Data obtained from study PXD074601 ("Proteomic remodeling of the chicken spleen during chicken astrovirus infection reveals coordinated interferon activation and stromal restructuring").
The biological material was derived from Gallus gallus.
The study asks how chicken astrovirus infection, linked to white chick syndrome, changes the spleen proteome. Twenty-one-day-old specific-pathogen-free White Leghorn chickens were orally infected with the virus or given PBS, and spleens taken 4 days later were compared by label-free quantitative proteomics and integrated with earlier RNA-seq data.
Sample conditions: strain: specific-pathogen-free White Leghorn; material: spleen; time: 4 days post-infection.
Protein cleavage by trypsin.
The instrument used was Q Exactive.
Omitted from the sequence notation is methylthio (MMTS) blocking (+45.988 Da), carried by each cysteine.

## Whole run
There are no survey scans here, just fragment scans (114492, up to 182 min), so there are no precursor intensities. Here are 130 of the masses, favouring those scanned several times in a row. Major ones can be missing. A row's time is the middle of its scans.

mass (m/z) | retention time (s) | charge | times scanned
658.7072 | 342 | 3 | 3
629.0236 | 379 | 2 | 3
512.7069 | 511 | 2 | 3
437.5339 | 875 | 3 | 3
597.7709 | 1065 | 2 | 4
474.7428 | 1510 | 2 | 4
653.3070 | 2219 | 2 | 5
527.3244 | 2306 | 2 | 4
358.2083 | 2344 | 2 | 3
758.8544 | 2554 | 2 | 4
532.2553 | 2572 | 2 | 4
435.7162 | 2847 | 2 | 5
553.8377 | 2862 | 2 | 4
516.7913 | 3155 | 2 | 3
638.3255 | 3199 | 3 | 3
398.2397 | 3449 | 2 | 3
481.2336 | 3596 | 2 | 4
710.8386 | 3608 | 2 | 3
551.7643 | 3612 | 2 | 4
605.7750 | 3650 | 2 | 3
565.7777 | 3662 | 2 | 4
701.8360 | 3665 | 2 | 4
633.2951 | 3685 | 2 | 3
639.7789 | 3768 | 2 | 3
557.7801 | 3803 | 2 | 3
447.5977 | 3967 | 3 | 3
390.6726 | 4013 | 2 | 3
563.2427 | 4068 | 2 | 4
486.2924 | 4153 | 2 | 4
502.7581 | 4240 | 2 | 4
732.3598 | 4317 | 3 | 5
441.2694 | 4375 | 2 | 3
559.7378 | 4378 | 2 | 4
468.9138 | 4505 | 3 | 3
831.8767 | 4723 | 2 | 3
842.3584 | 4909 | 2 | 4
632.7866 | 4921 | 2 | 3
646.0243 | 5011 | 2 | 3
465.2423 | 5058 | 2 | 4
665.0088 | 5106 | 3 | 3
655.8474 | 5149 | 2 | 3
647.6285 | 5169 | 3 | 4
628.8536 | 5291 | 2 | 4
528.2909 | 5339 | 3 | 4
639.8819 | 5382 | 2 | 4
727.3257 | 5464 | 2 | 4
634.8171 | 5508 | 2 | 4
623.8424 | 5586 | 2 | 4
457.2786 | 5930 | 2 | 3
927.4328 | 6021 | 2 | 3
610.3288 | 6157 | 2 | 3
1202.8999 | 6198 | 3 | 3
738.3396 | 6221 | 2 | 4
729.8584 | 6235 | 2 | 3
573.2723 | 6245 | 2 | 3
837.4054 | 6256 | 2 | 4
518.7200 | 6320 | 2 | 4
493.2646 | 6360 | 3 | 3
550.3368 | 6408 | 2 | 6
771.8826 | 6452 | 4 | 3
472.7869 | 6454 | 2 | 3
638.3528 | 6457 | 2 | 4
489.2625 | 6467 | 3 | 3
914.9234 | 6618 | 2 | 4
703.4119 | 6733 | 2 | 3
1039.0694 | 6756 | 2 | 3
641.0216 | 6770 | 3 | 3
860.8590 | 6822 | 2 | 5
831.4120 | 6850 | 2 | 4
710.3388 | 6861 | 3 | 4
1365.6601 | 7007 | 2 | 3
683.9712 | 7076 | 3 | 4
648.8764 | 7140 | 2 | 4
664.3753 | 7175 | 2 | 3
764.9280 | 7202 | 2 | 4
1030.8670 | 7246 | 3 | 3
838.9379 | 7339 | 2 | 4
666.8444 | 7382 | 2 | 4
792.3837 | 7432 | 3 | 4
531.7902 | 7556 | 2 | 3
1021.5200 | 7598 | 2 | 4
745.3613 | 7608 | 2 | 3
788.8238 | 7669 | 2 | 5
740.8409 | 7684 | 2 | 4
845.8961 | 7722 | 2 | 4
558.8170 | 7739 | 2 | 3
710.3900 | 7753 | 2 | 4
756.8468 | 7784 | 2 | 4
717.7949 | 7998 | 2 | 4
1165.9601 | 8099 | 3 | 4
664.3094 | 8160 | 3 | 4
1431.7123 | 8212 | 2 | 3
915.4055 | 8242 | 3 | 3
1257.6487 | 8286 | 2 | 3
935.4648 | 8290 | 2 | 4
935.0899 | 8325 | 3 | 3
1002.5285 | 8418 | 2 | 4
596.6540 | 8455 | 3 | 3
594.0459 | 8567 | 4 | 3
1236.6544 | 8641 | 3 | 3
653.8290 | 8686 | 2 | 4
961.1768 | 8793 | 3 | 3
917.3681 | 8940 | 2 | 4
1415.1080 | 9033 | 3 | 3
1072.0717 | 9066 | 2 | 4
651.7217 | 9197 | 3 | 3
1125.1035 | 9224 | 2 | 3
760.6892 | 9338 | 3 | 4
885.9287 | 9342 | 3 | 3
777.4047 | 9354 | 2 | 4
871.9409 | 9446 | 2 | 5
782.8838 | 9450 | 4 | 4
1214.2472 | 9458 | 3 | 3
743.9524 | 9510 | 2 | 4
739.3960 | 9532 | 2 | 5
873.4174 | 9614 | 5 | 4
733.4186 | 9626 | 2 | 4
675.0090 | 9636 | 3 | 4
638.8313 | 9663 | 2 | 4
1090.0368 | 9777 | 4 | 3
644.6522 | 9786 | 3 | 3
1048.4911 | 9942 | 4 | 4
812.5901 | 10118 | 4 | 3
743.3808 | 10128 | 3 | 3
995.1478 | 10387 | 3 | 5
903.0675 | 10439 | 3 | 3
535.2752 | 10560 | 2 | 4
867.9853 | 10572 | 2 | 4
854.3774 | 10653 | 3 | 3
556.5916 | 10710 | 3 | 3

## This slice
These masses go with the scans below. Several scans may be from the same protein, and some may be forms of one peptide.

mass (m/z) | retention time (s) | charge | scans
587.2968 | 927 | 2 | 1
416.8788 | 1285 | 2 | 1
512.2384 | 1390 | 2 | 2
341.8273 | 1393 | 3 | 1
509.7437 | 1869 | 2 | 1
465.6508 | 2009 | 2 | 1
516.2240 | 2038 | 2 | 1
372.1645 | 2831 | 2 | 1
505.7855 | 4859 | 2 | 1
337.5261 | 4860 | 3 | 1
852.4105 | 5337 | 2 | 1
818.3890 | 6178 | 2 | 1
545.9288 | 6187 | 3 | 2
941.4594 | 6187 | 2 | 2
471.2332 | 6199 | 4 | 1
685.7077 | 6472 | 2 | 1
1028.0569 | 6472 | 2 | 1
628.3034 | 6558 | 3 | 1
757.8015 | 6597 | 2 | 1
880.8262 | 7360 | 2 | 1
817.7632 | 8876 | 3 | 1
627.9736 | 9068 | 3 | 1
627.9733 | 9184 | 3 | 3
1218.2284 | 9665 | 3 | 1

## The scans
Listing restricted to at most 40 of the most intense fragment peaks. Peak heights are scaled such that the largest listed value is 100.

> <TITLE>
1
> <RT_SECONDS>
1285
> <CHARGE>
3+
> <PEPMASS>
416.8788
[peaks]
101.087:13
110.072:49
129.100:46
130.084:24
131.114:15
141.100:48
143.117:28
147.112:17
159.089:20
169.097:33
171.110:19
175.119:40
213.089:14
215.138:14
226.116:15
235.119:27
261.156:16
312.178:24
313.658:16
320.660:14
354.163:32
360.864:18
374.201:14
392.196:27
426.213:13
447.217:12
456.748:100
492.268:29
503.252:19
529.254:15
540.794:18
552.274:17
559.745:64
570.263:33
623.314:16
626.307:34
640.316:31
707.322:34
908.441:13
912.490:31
Peptide matches:
1. KPDGPGAPHMGGK 99%
Protein: RNA-binding protein FUS (Q6J4Y8)
Fragment assignments: {"110.072": "immonium H", "129.100": "y1-18", "130.084": "y1-17", "147.112": "y1", "261.156": "y3", "313.658": "y6^2", "392.196": "y4", "426.213": "y9^2", "529.254": "y5", "552.274": "b6", "623.314": "b7", "626.307": "y6", "908.441": "y10"}

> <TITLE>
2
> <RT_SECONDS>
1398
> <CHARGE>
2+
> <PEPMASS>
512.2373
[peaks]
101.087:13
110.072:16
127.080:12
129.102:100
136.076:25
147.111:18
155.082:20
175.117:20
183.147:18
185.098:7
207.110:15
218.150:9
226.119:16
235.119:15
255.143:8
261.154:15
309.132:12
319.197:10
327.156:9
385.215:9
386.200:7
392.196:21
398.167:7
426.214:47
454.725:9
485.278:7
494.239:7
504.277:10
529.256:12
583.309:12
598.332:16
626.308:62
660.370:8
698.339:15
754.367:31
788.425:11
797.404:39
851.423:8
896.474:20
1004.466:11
Compared with scan 1, this peptide measures about 225.15 Da lighter. Shared peaks include that scan's y1, y3, y4, y5, y6 and y9^2. Moved by the same mass: that scan's b7 to 398.167 (b5 here).
Peptide matches:
1. DGPGAPHMGGK 99%
Protein: RNA-binding protein FUS (Q6J4Y8)
Fragment assignments: {"110.072": "immonium H", "129.102": "y1-18", "147.111": "y1", "226.119": "internal PGA", "261.154": "y3", "392.196": "y4", "398.167": "b5", "426.214": "y9^2", "454.725": "y10^2", "529.256": "y5", "626.308": "y6", "754.367": "y8", "851.423": "y9"}

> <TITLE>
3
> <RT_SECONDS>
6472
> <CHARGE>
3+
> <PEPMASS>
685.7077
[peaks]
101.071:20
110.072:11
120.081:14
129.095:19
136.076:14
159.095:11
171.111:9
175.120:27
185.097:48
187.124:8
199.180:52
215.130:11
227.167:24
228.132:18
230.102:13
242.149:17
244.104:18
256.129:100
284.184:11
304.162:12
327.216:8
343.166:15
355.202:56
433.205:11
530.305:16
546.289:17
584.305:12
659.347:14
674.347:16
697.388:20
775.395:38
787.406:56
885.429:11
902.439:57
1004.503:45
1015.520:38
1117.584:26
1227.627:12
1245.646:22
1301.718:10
Peptide matches:
1. IIGAVDQIQLTQTQLEER 99%
Protein: Polymerase I and transcript release factor (PTRF, A0A8V0ZPB6)
Fragment assignments: {"101.071": "immonium Q", "175.120": "y1", "199.180": "a2", "242.149": "internal IGA", "304.162": "y2", "433.205": "y3", "546.289": "y4", "674.347": "y5", "697.388": "b7", "775.395": "y6", "1004.503": "y8", "1117.584": "y9", "1227.627": "y10-18", "1245.646": "y10"}

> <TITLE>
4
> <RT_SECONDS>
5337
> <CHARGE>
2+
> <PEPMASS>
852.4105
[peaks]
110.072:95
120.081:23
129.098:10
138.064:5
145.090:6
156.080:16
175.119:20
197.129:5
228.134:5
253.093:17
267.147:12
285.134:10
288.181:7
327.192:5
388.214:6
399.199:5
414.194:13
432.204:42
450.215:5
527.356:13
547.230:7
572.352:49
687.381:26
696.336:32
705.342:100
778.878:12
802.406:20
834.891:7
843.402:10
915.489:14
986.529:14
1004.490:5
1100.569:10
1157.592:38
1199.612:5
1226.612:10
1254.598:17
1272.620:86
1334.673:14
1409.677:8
Peptide matches:
1. FFHN[+0.9840]GNAIDDGVQIR 99%
Protein: Myeloid protein 1 (MIM1, P08940)
Fragment assignments: {"110.072": "immonium H", "120.081": "immonium F", "175.119": "y1", "228.134": "internal VQ", "253.093": "internal HN[+0.9840]", "267.147": "a2", "285.134": "internal FH", "414.194": "b3-18", "432.204": "b3", "547.230": "b4", "572.352": "y5", "687.381": "y6", "696.336": "y13-18^2", "705.342": "y13^2", "778.878": "y14^2", "802.406": "y7", "843.402": "prec-18^2", "915.489": "y8", "986.529": "y9", "1100.569": "y10", "1157.592": "y11", "1254.598": "y12-18", "1272.620": "y12", "1409.677": "y13"}

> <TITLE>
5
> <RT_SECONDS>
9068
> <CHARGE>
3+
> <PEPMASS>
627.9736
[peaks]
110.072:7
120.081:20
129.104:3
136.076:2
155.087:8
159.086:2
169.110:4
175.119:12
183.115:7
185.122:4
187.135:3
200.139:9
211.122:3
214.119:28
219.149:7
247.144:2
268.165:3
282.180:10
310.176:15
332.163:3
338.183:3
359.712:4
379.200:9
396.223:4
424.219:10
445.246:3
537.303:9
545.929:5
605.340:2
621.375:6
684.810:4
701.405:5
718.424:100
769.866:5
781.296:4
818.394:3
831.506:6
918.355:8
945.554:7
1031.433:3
Peptide matches:
1. VFPGIISHIHVENCDR 90%
Protein: Myeloid protein 1 (MIM1, P08940)
Fragment assignments: {"110.072": "immonium H", "120.081": "immonium F", "175.119": "y1", "219.149": "a2", "247.144": "b2", "268.165": "internal PGI", "338.183": "internal ISH", "545.929": "y14^3", "605.340": "internal PGIISH", "684.810": "y11^2", "769.866": "y13^2", "781.296": "y6", "818.394": "y14^2", "918.355": "y7", "1031.433": "y8"}

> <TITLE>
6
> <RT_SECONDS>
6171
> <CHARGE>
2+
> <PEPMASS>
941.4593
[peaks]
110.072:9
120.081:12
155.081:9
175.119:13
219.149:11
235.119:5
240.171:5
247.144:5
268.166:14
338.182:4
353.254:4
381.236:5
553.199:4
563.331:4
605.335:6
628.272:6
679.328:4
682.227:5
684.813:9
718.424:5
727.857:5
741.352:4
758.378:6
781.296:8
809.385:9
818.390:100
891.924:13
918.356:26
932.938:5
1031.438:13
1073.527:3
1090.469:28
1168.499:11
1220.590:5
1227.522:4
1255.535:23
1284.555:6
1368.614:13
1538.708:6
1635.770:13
Same neutral mass as scan 5, in a different charge state, but 48 min earlier. Shared peaks include scan 5's b2, y1, y6, y7, y8, y11^2 and y14^2.
Peptide matches:
1. VFPGIISHIHVENCDR 99%
Protein: Myeloid protein 1 (MIM1, P08940)
Fragment assignments: {"110.072": "immonium H", "120.081": "immonium F", "155.081": "internal PG", "175.119": "y1", "219.149": "a2", "247.144": "b2", "268.166": "internal PGI", "338.182": "internal ISH", "628.272": "y10^2", "682.227": "y5", "684.813": "y11^2", "741.352": "y12^2", "781.296": "y6", "809.385": "y14-18^2", "818.390": "y14^2", "891.924": "y15^2", "918.356": "y7", "932.938": "prec-17^2", "1031.438": "y8", "1168.499": "y9", "1255.535": "y10", "1368.614": "y11", "1538.708": "y13", "1635.770": "y14"}

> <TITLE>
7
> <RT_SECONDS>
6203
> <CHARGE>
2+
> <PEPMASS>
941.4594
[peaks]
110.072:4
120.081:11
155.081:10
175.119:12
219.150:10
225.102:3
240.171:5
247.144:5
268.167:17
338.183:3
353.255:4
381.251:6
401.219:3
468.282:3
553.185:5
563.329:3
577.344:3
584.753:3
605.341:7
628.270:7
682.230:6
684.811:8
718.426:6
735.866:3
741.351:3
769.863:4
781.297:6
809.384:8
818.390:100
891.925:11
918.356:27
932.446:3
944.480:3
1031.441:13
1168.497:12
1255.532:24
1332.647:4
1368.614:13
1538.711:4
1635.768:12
Same precursor as scan 6. The peaks in common include that scan's y10^2, y11, y11^2, y12^2, y13, y14, y14^2 and y15^2.
Peptide matches:
1. VFPGIISHIHVENCDR 99%
Protein: Myeloid protein 1 (MIM1, P08940)
Fragment assignments: {"110.072": "immonium H", "120.081": "immonium F", "155.081": "internal PG", "175.119": "y1", "219.150": "a2", "247.144": "b2", "268.167": "internal PGI", "338.183": "internal ISH", "381.251": "internal PGII", "401.219": "b4", "468.282": "internal PGIIS", "553.185": "y4", "584.753": "y9^2", "605.341": "internal PGIISH", "628.270": "y10^2", "682.230": "y5", "684.811": "y11^2", "741.351": "y12^2", "769.863": "y13^2", "781.297": "y6", "809.384": "y14-18^2", "818.390": "y14^2", "891.925": "y15^2", "918.356": "y7", "932.446": "prec-18^2", "1031.441": "y8", "1168.497": "y9", "1255.532": "y10", "1368.614": "y11", "1538.711": "y13", "1635.768": "y14"}

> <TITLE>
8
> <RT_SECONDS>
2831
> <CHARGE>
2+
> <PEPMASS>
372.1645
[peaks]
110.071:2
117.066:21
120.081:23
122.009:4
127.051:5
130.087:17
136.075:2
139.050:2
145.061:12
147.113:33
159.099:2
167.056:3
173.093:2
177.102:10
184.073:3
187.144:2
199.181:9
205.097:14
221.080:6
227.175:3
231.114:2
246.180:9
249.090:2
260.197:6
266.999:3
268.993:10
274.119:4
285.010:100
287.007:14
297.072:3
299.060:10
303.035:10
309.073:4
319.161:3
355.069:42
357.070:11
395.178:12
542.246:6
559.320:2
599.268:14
Peptide matches:
1. GSGFCVK 99%
Protein: Myeloid protein 1 (MIM1, P08940)
Fragment assignments: {"117.066": "a2", "120.081": "immonium F", "127.051": "b2-18", "130.087": "y1-17", "145.061": "b2", "147.113": "y1", "184.073": "b3-18", "246.180": "y2", "395.178": "y3", "542.246": "y4", "599.268": "y5"}

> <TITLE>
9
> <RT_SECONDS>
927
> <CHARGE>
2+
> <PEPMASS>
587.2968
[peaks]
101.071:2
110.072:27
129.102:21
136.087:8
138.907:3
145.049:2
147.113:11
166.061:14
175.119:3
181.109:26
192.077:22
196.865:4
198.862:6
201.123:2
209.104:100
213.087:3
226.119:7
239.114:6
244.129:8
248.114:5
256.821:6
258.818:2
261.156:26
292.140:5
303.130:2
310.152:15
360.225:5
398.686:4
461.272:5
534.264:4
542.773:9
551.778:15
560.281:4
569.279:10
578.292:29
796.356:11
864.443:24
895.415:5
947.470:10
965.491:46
Peptide matches:
1. AHTTTSNTVNK 99%
Protein: Polymerase I and transcript release factor (PTRF, A0A8V0ZPB6)
Fragment assignments: {"110.072": "immonium H", "129.102": "y1-18", "147.113": "y1", "181.109": "a2", "201.123": "internal TV", "209.104": "b2", "239.114": "internal HT", "244.129": "y2-17", "261.156": "y2", "292.140": "b3-18", "303.130": "internal TSN", "310.152": "b3", "360.225": "y3", "398.686": "b8-18^2", "461.272": "y4", "542.773": "y10-18^2", "551.778": "y10^2", "578.292": "prec-18^2", "796.356": "b8-18", "864.443": "y8", "965.491": "y9"}

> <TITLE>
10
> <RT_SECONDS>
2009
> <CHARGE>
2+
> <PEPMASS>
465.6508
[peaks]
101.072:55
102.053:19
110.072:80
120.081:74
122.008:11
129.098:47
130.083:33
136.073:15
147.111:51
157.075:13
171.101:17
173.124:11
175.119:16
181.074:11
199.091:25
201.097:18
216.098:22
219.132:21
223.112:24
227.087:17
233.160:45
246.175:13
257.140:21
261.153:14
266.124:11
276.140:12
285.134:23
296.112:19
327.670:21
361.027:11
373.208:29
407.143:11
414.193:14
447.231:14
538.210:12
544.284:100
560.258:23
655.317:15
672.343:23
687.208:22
Peptide matches:
1. NECNQCK 90%
Protein: RNA-binding protein FUS (Q6J4Y8)
Fragment assignments: {"101.072": "immonium Q", "147.111": "y1", "216.098": "a2", "296.112": "y2", "407.143": "y3-17", "538.210": "y4", "687.208": "y5"}

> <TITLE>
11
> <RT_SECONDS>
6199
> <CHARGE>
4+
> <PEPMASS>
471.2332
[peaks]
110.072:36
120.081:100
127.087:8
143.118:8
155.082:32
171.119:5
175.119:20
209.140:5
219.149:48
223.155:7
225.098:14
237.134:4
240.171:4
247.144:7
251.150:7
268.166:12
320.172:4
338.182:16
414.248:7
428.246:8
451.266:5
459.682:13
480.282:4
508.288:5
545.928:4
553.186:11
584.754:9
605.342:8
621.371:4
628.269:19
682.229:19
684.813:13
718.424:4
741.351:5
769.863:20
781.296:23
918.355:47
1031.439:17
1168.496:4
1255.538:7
Same neutral mass as scan 6, in a different charge state and at about the same time. The peaks in common include that scan's y6, y7, y8, y9, y10, y10^2, y11^2 and y12^2.
Peptide matches:
1. VFPGIISHIHVENCDR 99%
Protein: Myeloid protein 1 (MIM1, P08940)
Fragment assignments: {"110.072": "immonium H", "120.081": "immonium F", "127.087": "internal PG-28", "155.082": "internal PG", "175.119": "y1", "209.140": "internal HV-28", "219.149": "a2", "223.155": "internal HI-28", "225.098": "internal SH", "237.134": "internal HV", "247.144": "b2", "251.150": "internal HI", "268.166": "internal PGI", "320.172": "internal ISH-18", "338.182": "internal ISH", "451.266": "internal IISH", "459.682": "y7^2", "545.928": "y14^3", "553.186": "y4", "584.754": "y9^2", "605.342": "internal PGIISH", "628.269": "y10^2", "682.229": "y5", "684.813": "y11^2", "741.351": "y12^2", "769.863": "y13^2", "781.296": "y6", "918.355": "y7", "1031.439": "y8", "1168.496": "y9", "1255.538": "y10"}

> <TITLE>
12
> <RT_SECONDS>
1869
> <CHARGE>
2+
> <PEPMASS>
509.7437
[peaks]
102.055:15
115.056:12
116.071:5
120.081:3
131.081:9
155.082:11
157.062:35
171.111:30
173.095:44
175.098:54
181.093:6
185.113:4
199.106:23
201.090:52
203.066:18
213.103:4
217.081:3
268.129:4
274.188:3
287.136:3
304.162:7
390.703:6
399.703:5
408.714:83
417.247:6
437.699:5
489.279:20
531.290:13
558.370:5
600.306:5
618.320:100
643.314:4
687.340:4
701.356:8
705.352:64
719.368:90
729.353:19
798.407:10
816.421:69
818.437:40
Peptide matches:
1. SDPTSNLER 99%
Protein: Myeloid protein 1 (MIM1, P08940)
Fragment assignments: {"102.055": "immonium E", "199.106": "internal PT", "203.066": "b2", "287.136": "y2-17", "304.162": "y2", "408.714": "y7^2", "417.247": "y3", "531.290": "y4", "600.306": "y5-18", "618.320": "y5", "701.356": "y6-18", "719.368": "y6", "798.407": "y7-18", "816.421": "y7"}

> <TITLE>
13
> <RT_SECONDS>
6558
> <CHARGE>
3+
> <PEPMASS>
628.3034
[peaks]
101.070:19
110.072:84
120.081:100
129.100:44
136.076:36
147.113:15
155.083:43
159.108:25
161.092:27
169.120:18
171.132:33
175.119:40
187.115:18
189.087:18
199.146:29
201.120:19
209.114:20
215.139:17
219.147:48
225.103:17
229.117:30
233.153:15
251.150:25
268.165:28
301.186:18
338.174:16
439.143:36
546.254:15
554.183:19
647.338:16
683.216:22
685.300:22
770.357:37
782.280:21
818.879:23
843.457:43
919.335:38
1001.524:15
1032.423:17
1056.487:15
Against scan 7, the neutral mass is about 0.98 Da heavier. Recurring here: that scan's y1. Shifted by that mass, divided by the ion's charge: scan 7's y5 to 683.216, y6 to 782.280, y7 to 919.335, y8 to 1032.423, y11^2 to 685.300.
Peptide matches:
1. VFPGIISHIHVEN[+0.9840]CDR 99%
Protein: Myeloid protein 1 (MIM1, P08940)
Fragment assignments: {"110.072": "immonium H", "120.081": "immonium F", "155.083": "internal PG", "175.119": "y1", "219.147": "a2", "229.117": "internal VE", "251.150": "internal HI", "268.165": "internal PGI", "439.143": "y3", "546.254": "y14^3", "683.216": "y5", "685.300": "y11^2", "770.357": "y13^2", "782.280": "y6", "818.879": "y14^2", "919.335": "y7", "1032.423": "y8"}

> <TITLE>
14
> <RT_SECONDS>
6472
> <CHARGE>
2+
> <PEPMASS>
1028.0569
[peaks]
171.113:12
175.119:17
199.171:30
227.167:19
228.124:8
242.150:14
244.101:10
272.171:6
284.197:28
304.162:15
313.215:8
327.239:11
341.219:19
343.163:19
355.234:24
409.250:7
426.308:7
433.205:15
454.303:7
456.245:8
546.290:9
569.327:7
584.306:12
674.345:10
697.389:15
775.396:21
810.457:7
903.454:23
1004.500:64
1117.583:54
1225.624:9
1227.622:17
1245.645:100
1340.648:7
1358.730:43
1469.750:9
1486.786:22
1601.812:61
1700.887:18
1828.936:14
Same neutral mass as scan 3, at another charge and at about the same time. Recurring here: that scan's y2, y3, y4, y5, y6, y8, y9 and y10.
Peptide matches:
1. IIGAVDQIQLTQTQLEER 99%
Protein: Polymerase I and transcript release factor (PTRF, A0A8V0ZPB6)
Fragment assignments: {"171.113": "internal IG", "175.119": "y1", "242.150": "internal QI", "284.197": "b3", "304.162": "y2", "327.239": "a4", "341.219": "internal IGAV", "343.163": "internal VDQ", "355.234": "b4", "426.308": "a5", "433.205": "y3", "454.303": "b5", "456.245": "internal VDQI", "546.290": "y4", "569.327": "b6", "674.345": "y5", "697.389": "b7", "775.396": "y6", "903.454": "y7", "1004.500": "y8", "1117.583": "y9", "1245.645": "y10", "1358.730": "y11", "1469.750": "y12-17", "1486.786": "y12", "1601.812": "y13", "1700.887": "y14", "1828.936": "y16"}

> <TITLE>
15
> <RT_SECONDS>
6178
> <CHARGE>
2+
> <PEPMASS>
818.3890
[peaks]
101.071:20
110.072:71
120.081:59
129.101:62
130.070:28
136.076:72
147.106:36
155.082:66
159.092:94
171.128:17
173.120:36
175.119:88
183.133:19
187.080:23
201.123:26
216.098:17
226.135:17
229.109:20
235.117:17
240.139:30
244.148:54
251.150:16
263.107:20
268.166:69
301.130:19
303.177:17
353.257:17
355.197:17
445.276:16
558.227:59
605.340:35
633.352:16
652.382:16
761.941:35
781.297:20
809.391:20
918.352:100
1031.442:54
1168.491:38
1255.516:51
Compared with scan 5, this peptide measures about 246.14 Da lighter. Recurring here: that scan's y1, y6, y7 and y8.
Peptide matches:
1. PGIISHIHVENCDR 99%
Protein: Myeloid protein 1 (MIM1, P08940)
Fragment assignments: {"110.072": "immonium H", "155.082": "b2", "175.119": "y1", "201.123": "internal IS", "251.150": "internal HI", "268.166": "b3", "605.340": "b6", "781.297": "y6", "809.391": "prec-18^2", "918.352": "y7", "1031.442": "y8", "1168.491": "y9"}

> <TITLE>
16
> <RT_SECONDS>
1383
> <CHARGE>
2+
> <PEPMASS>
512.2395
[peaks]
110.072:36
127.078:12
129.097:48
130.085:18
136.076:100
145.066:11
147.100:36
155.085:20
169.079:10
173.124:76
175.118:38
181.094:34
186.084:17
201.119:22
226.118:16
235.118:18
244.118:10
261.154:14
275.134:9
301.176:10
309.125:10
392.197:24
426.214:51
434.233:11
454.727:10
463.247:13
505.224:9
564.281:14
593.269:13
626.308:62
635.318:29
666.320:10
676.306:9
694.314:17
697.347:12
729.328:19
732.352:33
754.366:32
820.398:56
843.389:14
Same precursor as scan 2 and at about the same time. The peaks in common include scan 2's y3, y4, y6, y8, y9^2 and y10^2.
Peptide matches:
1. DGPGAPHMGGK 99%
Protein: RNA-binding protein FUS (Q6J4Y8)
Fragment assignments: {"110.072": "immonium H", "130.085": "y1-17", "226.118": "internal PGA", "261.154": "y3", "392.197": "y4", "426.214": "y9^2", "454.727": "y10^2", "626.308": "y6", "697.347": "y7", "754.366": "y8"}

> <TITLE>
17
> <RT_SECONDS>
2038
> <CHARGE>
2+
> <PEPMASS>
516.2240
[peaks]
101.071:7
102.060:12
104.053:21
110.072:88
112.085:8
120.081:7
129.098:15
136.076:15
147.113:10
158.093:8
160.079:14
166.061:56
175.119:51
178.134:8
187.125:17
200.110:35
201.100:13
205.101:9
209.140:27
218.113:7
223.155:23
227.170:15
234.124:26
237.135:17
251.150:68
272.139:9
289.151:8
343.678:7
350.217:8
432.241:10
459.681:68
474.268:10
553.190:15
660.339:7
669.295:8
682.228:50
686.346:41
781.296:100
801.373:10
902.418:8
Relative to scan 11, this peptide measures about 850.47 Da lighter. Shared peaks include scan 11's y1, y4, y5, y6 and y7^2.
Peptide matches:
1. IHVENCDR 99%
Protein: Myeloid protein 1 (MIM1, P08940)
Fragment assignments: {"110.072": "immonium H", "158.093": "y1-17", "175.119": "y1", "209.140": "internal HV-28", "223.155": "a2", "237.135": "internal HV", "251.150": "b2", "350.217": "b3", "459.681": "y7^2", "553.190": "y4", "682.228": "y5", "781.296": "y6"}

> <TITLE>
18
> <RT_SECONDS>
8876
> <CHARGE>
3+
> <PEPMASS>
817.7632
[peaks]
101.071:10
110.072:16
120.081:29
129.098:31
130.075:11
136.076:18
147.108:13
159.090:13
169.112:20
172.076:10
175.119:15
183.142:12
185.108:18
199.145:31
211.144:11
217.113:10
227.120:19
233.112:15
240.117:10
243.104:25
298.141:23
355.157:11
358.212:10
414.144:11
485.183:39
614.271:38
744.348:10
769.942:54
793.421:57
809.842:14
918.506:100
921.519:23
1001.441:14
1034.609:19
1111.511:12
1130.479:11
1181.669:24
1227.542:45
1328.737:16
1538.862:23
Peptide matches:
1. EMGNALPAEPLFFLKPSSAYLR 90%
Protein: Oxaloacetate tautomerase FAHD1, mitochondrial (FAHD1, F1NXZ7)
Fragment assignments: {"120.081": "immonium F", "136.076": "immonium Y", "175.119": "y1", "211.144": "internal LP", "298.141": "internal PAE", "358.212": "internal PLF", "414.144": "b4-18", "485.183": "b5-18", "769.942": "y13^2", "793.421": "y7", "918.506": "y16^2", "921.519": "y8", "1034.609": "y9", "1181.669": "y10", "1328.737": "y11", "1538.862": "y13"}

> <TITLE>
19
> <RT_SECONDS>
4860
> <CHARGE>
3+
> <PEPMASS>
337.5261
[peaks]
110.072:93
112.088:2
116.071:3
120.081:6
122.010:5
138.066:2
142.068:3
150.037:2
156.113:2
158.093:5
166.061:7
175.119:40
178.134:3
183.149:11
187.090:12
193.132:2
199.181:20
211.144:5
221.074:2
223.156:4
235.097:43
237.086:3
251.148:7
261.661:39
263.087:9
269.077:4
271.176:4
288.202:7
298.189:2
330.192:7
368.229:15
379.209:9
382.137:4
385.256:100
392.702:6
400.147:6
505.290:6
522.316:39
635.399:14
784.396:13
Peptide matches:
1. LLCIHPIR 99%
Protein: Myeloid protein 1 (MIM1, P08940)
Fragment assignments: {"110.072": "immonium H", "112.088": "immonium R-17", "158.093": "y1-17", "175.119": "y1", "183.149": "internal PI-28", "193.132": "y3^2", "199.181": "a2", "211.144": "internal PI", "223.156": "internal IH-28", "251.148": "internal IH", "261.661": "y4^2", "263.087": "internal LC", "271.176": "y2-17", "288.202": "y2", "368.229": "y3-17", "385.256": "y3", "392.702": "y6^2", "400.147": "internal CIH", "505.290": "y4-17", "522.316": "y4", "635.399": "y5", "784.396": "y6"}

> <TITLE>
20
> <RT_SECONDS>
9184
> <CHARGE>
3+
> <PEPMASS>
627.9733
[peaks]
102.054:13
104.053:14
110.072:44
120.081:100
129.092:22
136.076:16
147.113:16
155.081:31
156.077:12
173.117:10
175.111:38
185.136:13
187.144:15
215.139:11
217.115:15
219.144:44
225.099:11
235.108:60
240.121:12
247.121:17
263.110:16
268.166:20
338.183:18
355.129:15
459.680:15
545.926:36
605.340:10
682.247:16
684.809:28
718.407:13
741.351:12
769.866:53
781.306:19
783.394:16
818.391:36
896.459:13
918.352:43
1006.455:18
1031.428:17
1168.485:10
Same precursor as scan 5, but 2 min later. The peaks in common include that scan's y6, y7, y8, y11^2, y13^2, y14^2 and y14^3.
Peptide matches:
1. VFPGIISHIHVENCDR 99%
Protein: Myeloid protein 1 (MIM1, P08940)
Fragment assignments: {"102.054": "immonium E", "110.072": "immonium H", "120.081": "immonium F", "155.081": "internal PG", "225.099": "internal SH", "268.166": "internal PGI", "338.183": "internal ISH", "459.680": "y7^2", "545.926": "y14^3", "605.340": "internal PGIISH", "684.809": "y11^2", "741.351": "y12^2", "769.866": "y13^2", "781.306": "y6", "818.391": "y14^2", "918.352": "y7", "1031.428": "y8", "1168.485": "y9"}

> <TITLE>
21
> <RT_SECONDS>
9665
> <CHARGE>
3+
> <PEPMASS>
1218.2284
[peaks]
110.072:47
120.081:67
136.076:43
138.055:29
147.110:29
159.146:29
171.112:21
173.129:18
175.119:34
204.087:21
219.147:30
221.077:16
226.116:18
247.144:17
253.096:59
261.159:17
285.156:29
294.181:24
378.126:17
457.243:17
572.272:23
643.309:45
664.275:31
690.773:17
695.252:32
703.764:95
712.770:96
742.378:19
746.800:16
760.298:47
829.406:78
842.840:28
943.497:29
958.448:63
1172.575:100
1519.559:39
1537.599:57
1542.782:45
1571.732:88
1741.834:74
Peptide matches:
1. HDPGEQDNSDNNTIFVQGLGENVTIESVADYFK 99%
Protein: RNA-binding protein FUS (Q6J4Y8)
Fragment assignments: {"110.072": "immonium H", "120.081": "immonium F", "136.076": "immonium Y", "147.110": "y1", "171.112": "internal GL", "204.087": "b4^2", "219.147": "internal FV-28", "247.144": "internal FV", "253.096": "b2", "261.159": "internal IF", "285.156": "internal VQG", "294.181": "y2", "457.243": "y3", "572.272": "y4", "643.309": "y5", "664.275": "b6", "703.764": "b13-18^2", "712.770": "b13^2", "742.378": "y6", "760.298": "b14-18^2", "829.406": "y7", "842.840": "b15^2", "958.448": "y8", "1172.575": "y10", "1537.599": "b14", "1571.732": "y14", "1741.834": "y16"}

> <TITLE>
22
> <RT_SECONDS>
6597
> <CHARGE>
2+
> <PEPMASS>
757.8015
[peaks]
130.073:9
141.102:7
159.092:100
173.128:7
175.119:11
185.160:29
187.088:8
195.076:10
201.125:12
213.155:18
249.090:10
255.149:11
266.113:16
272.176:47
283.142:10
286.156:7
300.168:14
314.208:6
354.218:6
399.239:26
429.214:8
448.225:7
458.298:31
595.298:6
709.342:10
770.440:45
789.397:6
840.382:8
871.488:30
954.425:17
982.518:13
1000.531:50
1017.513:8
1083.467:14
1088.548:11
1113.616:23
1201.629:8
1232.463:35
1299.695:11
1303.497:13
Peptide matches:
1. NPACENMNFSWR 99%
Protein: RNA-binding protein FUS (Q6J4Y8)
Fragment assignments: {"159.092": "immonium W", "175.119": "y1", "195.076": "b2-17", "266.113": "b3-17", "283.142": "b3", "448.225": "y3", "595.298": "y4", "709.342": "y5", "840.382": "y6", "954.425": "y7", "1083.467": "y8", "1232.463": "y9", "1303.497": "y10"}

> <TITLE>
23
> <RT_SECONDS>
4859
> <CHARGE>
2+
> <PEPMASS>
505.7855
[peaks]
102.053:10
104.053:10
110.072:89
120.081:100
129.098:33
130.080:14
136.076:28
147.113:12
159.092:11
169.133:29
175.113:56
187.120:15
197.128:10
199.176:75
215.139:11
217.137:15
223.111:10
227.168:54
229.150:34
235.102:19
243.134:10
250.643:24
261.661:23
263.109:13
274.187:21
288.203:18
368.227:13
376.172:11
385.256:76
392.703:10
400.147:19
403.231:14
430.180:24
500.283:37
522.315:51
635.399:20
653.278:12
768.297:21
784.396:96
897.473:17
The same neutral mass as scan 19, in a different charge state and at about the same time. The peaks in common include scan 19's y2, y3, y4, y4^2, y5, y6 and y6^2.
Peptide matches:
1. LLCIHPIR 99%
Protein: Myeloid protein 1 (MIM1, P08940)
Fragment assignments: {"110.072": "immonium H", "261.661": "y4^2", "288.203": "y2", "368.227": "y3-17", "376.172": "b3", "385.256": "y3", "392.703": "y6^2", "400.147": "internal CIH", "522.315": "y4", "635.399": "y5", "784.396": "y6", "897.473": "y7"}

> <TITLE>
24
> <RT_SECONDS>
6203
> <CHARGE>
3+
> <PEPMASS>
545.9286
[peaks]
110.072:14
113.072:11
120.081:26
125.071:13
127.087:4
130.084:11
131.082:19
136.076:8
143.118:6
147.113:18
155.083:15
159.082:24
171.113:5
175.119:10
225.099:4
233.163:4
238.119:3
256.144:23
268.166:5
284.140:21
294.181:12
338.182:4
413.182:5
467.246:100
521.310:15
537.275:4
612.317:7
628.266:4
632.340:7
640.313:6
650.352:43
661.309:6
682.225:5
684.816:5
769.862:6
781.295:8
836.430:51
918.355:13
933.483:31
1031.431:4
The same neutral mass as scan 15, in a different charge state and at about the same time. The peaks in common include scan 15's b2, b3, y1, y6, y7 and y8.
Peptide matches:
1. PGIISHIHVENCDR 99%
Protein: Myeloid protein 1 (MIM1, P08940)
Fragment assignments: {"110.072": "immonium H", "127.087": "a2", "155.083": "b2", "175.119": "y1", "268.166": "b3", "628.266": "y10^2", "682.225": "y5", "684.816": "y11^2", "769.862": "y13^2", "781.295": "y6", "918.355": "y7", "1031.431": "y8"}

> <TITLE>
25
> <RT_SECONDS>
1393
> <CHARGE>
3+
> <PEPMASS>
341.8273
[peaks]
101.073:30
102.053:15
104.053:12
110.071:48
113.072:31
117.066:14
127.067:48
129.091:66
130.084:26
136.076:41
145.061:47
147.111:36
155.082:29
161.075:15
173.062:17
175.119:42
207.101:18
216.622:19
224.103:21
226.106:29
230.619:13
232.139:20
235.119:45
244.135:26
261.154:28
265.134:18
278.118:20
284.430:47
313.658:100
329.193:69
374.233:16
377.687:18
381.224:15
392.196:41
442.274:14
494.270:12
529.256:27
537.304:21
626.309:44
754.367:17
The same neutral mass as scan 2, at another charge and at about the same time. Shared peaks include scan 2's y1, y3, y4, y5, y6 and y8.
Peptide matches:
1. DGPGAPHMGGK 99%
Protein: RNA-binding protein FUS (Q6J4Y8)
Fragment assignments: {"104.053": "immonium M", "110.071": "immonium H", "130.084": "y1-17", "145.061": "a2", "147.111": "y1", "261.154": "y3", "265.134": "y5^2", "313.658": "y6^2", "377.687": "y8^2", "392.196": "y4", "529.256": "y5", "626.309": "y6", "754.367": "y8"}

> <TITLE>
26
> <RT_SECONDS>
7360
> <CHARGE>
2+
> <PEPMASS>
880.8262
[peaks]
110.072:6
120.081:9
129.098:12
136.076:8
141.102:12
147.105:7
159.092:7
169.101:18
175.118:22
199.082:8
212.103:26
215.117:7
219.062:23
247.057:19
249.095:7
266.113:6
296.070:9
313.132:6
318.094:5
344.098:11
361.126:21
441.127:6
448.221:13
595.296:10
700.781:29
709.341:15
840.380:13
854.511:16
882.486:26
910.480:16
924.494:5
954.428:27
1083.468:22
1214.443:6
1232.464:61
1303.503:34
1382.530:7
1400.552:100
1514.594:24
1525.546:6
Relative to scan 22, the neutral mass is about 246.05 Da heavier. Recurring here: scan 22's y1, y4, y5, y6, y7, y8, y9 and y10.
Peptide matches:
1. CPNPACENMNFSWR 99%
Protein: RNA-binding protein FUS (Q6J4Y8)
Fragment assignments: {"120.081": "immonium F", "159.092": "immonium W", "175.118": "y1", "212.103": "internal PN", "219.062": "a2", "247.057": "b2", "318.094": "internal PAC", "441.127": "b4-17", "595.296": "y4", "700.781": "y11^2", "709.341": "y5", "840.380": "y6", "954.428": "y7", "1083.468": "y8", "1214.443": "y9-18", "1232.464": "y9", "1303.503": "y10", "1382.530": "y11-18", "1400.552": "y11", "1514.594": "y12"}

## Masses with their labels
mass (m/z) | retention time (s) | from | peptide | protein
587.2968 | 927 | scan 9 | AHTTTSNTVNK | PTRF
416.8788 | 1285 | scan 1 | KPDGPGAPHMGGK | RNA-binding protein FUS (Q6J4Y8)
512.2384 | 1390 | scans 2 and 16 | DGPGAPHMGGK | RNA-binding protein FUS (Q6J4Y8)
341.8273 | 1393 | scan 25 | DGPGAPHMGGK | RNA-binding protein FUS (Q6J4Y8)
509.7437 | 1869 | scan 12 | SDPTSNLER | MIM1
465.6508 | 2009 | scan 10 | NECNQCK | RNA-binding protein FUS (Q6J4Y8)
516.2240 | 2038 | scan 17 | IHVENCDR | MIM1
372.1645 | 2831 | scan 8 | GSGFCVK | MIM1
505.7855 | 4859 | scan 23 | LLCIHPIR | MIM1
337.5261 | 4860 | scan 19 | LLCIHPIR | MIM1
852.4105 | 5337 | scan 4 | FFHN[+0.9840]GNAIDDGVQIR | MIM1
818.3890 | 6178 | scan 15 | PGIISHIHVENCDR | MIM1
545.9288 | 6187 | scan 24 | PGIISHIHVENCDR | MIM1
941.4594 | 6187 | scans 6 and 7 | VFPGIISHIHVENCDR | MIM1
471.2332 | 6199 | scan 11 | VFPGIISHIHVENCDR | MIM1
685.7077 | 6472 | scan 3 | IIGAVDQIQLTQTQLEER | PTRF
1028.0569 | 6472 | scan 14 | IIGAVDQIQLTQTQLEER | PTRF
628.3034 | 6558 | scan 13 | VFPGIISHIHVEN[+0.9840]CDR | MIM1
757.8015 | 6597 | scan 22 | NPACENMNFSWR | RNA-binding protein FUS (Q6J4Y8)
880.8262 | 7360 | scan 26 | CPNPACENMNFSWR | RNA-binding protein FUS (Q6J4Y8)
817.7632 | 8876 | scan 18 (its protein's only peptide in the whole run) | EMGNALPAEPLFFLKPSSAYLR | FAHD1 (rests on one peptide)
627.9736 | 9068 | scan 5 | VFPGIISHIHVENCDR | MIM1
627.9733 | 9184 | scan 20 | VFPGIISHIHVENCDR | MIM1
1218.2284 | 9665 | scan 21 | HDPGEQDNSDNNTIFVQGLGENVTIESVADYFK | RNA-binding protein FUS (Q6J4Y8)

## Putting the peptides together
- Scans 1, 2, 10, 16, 21, 22, 25 and 26: 6 peptides of RNA-binding protein FUS (Q6J4Y8). These scans cover residues 242-274, 394-414 and 417-429 of its 504 residues.
- Scans 3, 9 and 14: 2 peptides of Polymerase I and transcript release factor (PTRF, A0A8V0ZPB6). These scans cover residues 86-103 and 124-134 of its 403 residues.
- Scans 4, 5, 6, 7, 8, 11, 12, 13, 15, 17, 19, 20, 23 and 24: 7 peptides of Myeloid protein 1 (MIM1, P08940). These scans cover residues 244-273 and 293-317 of its 326 residues.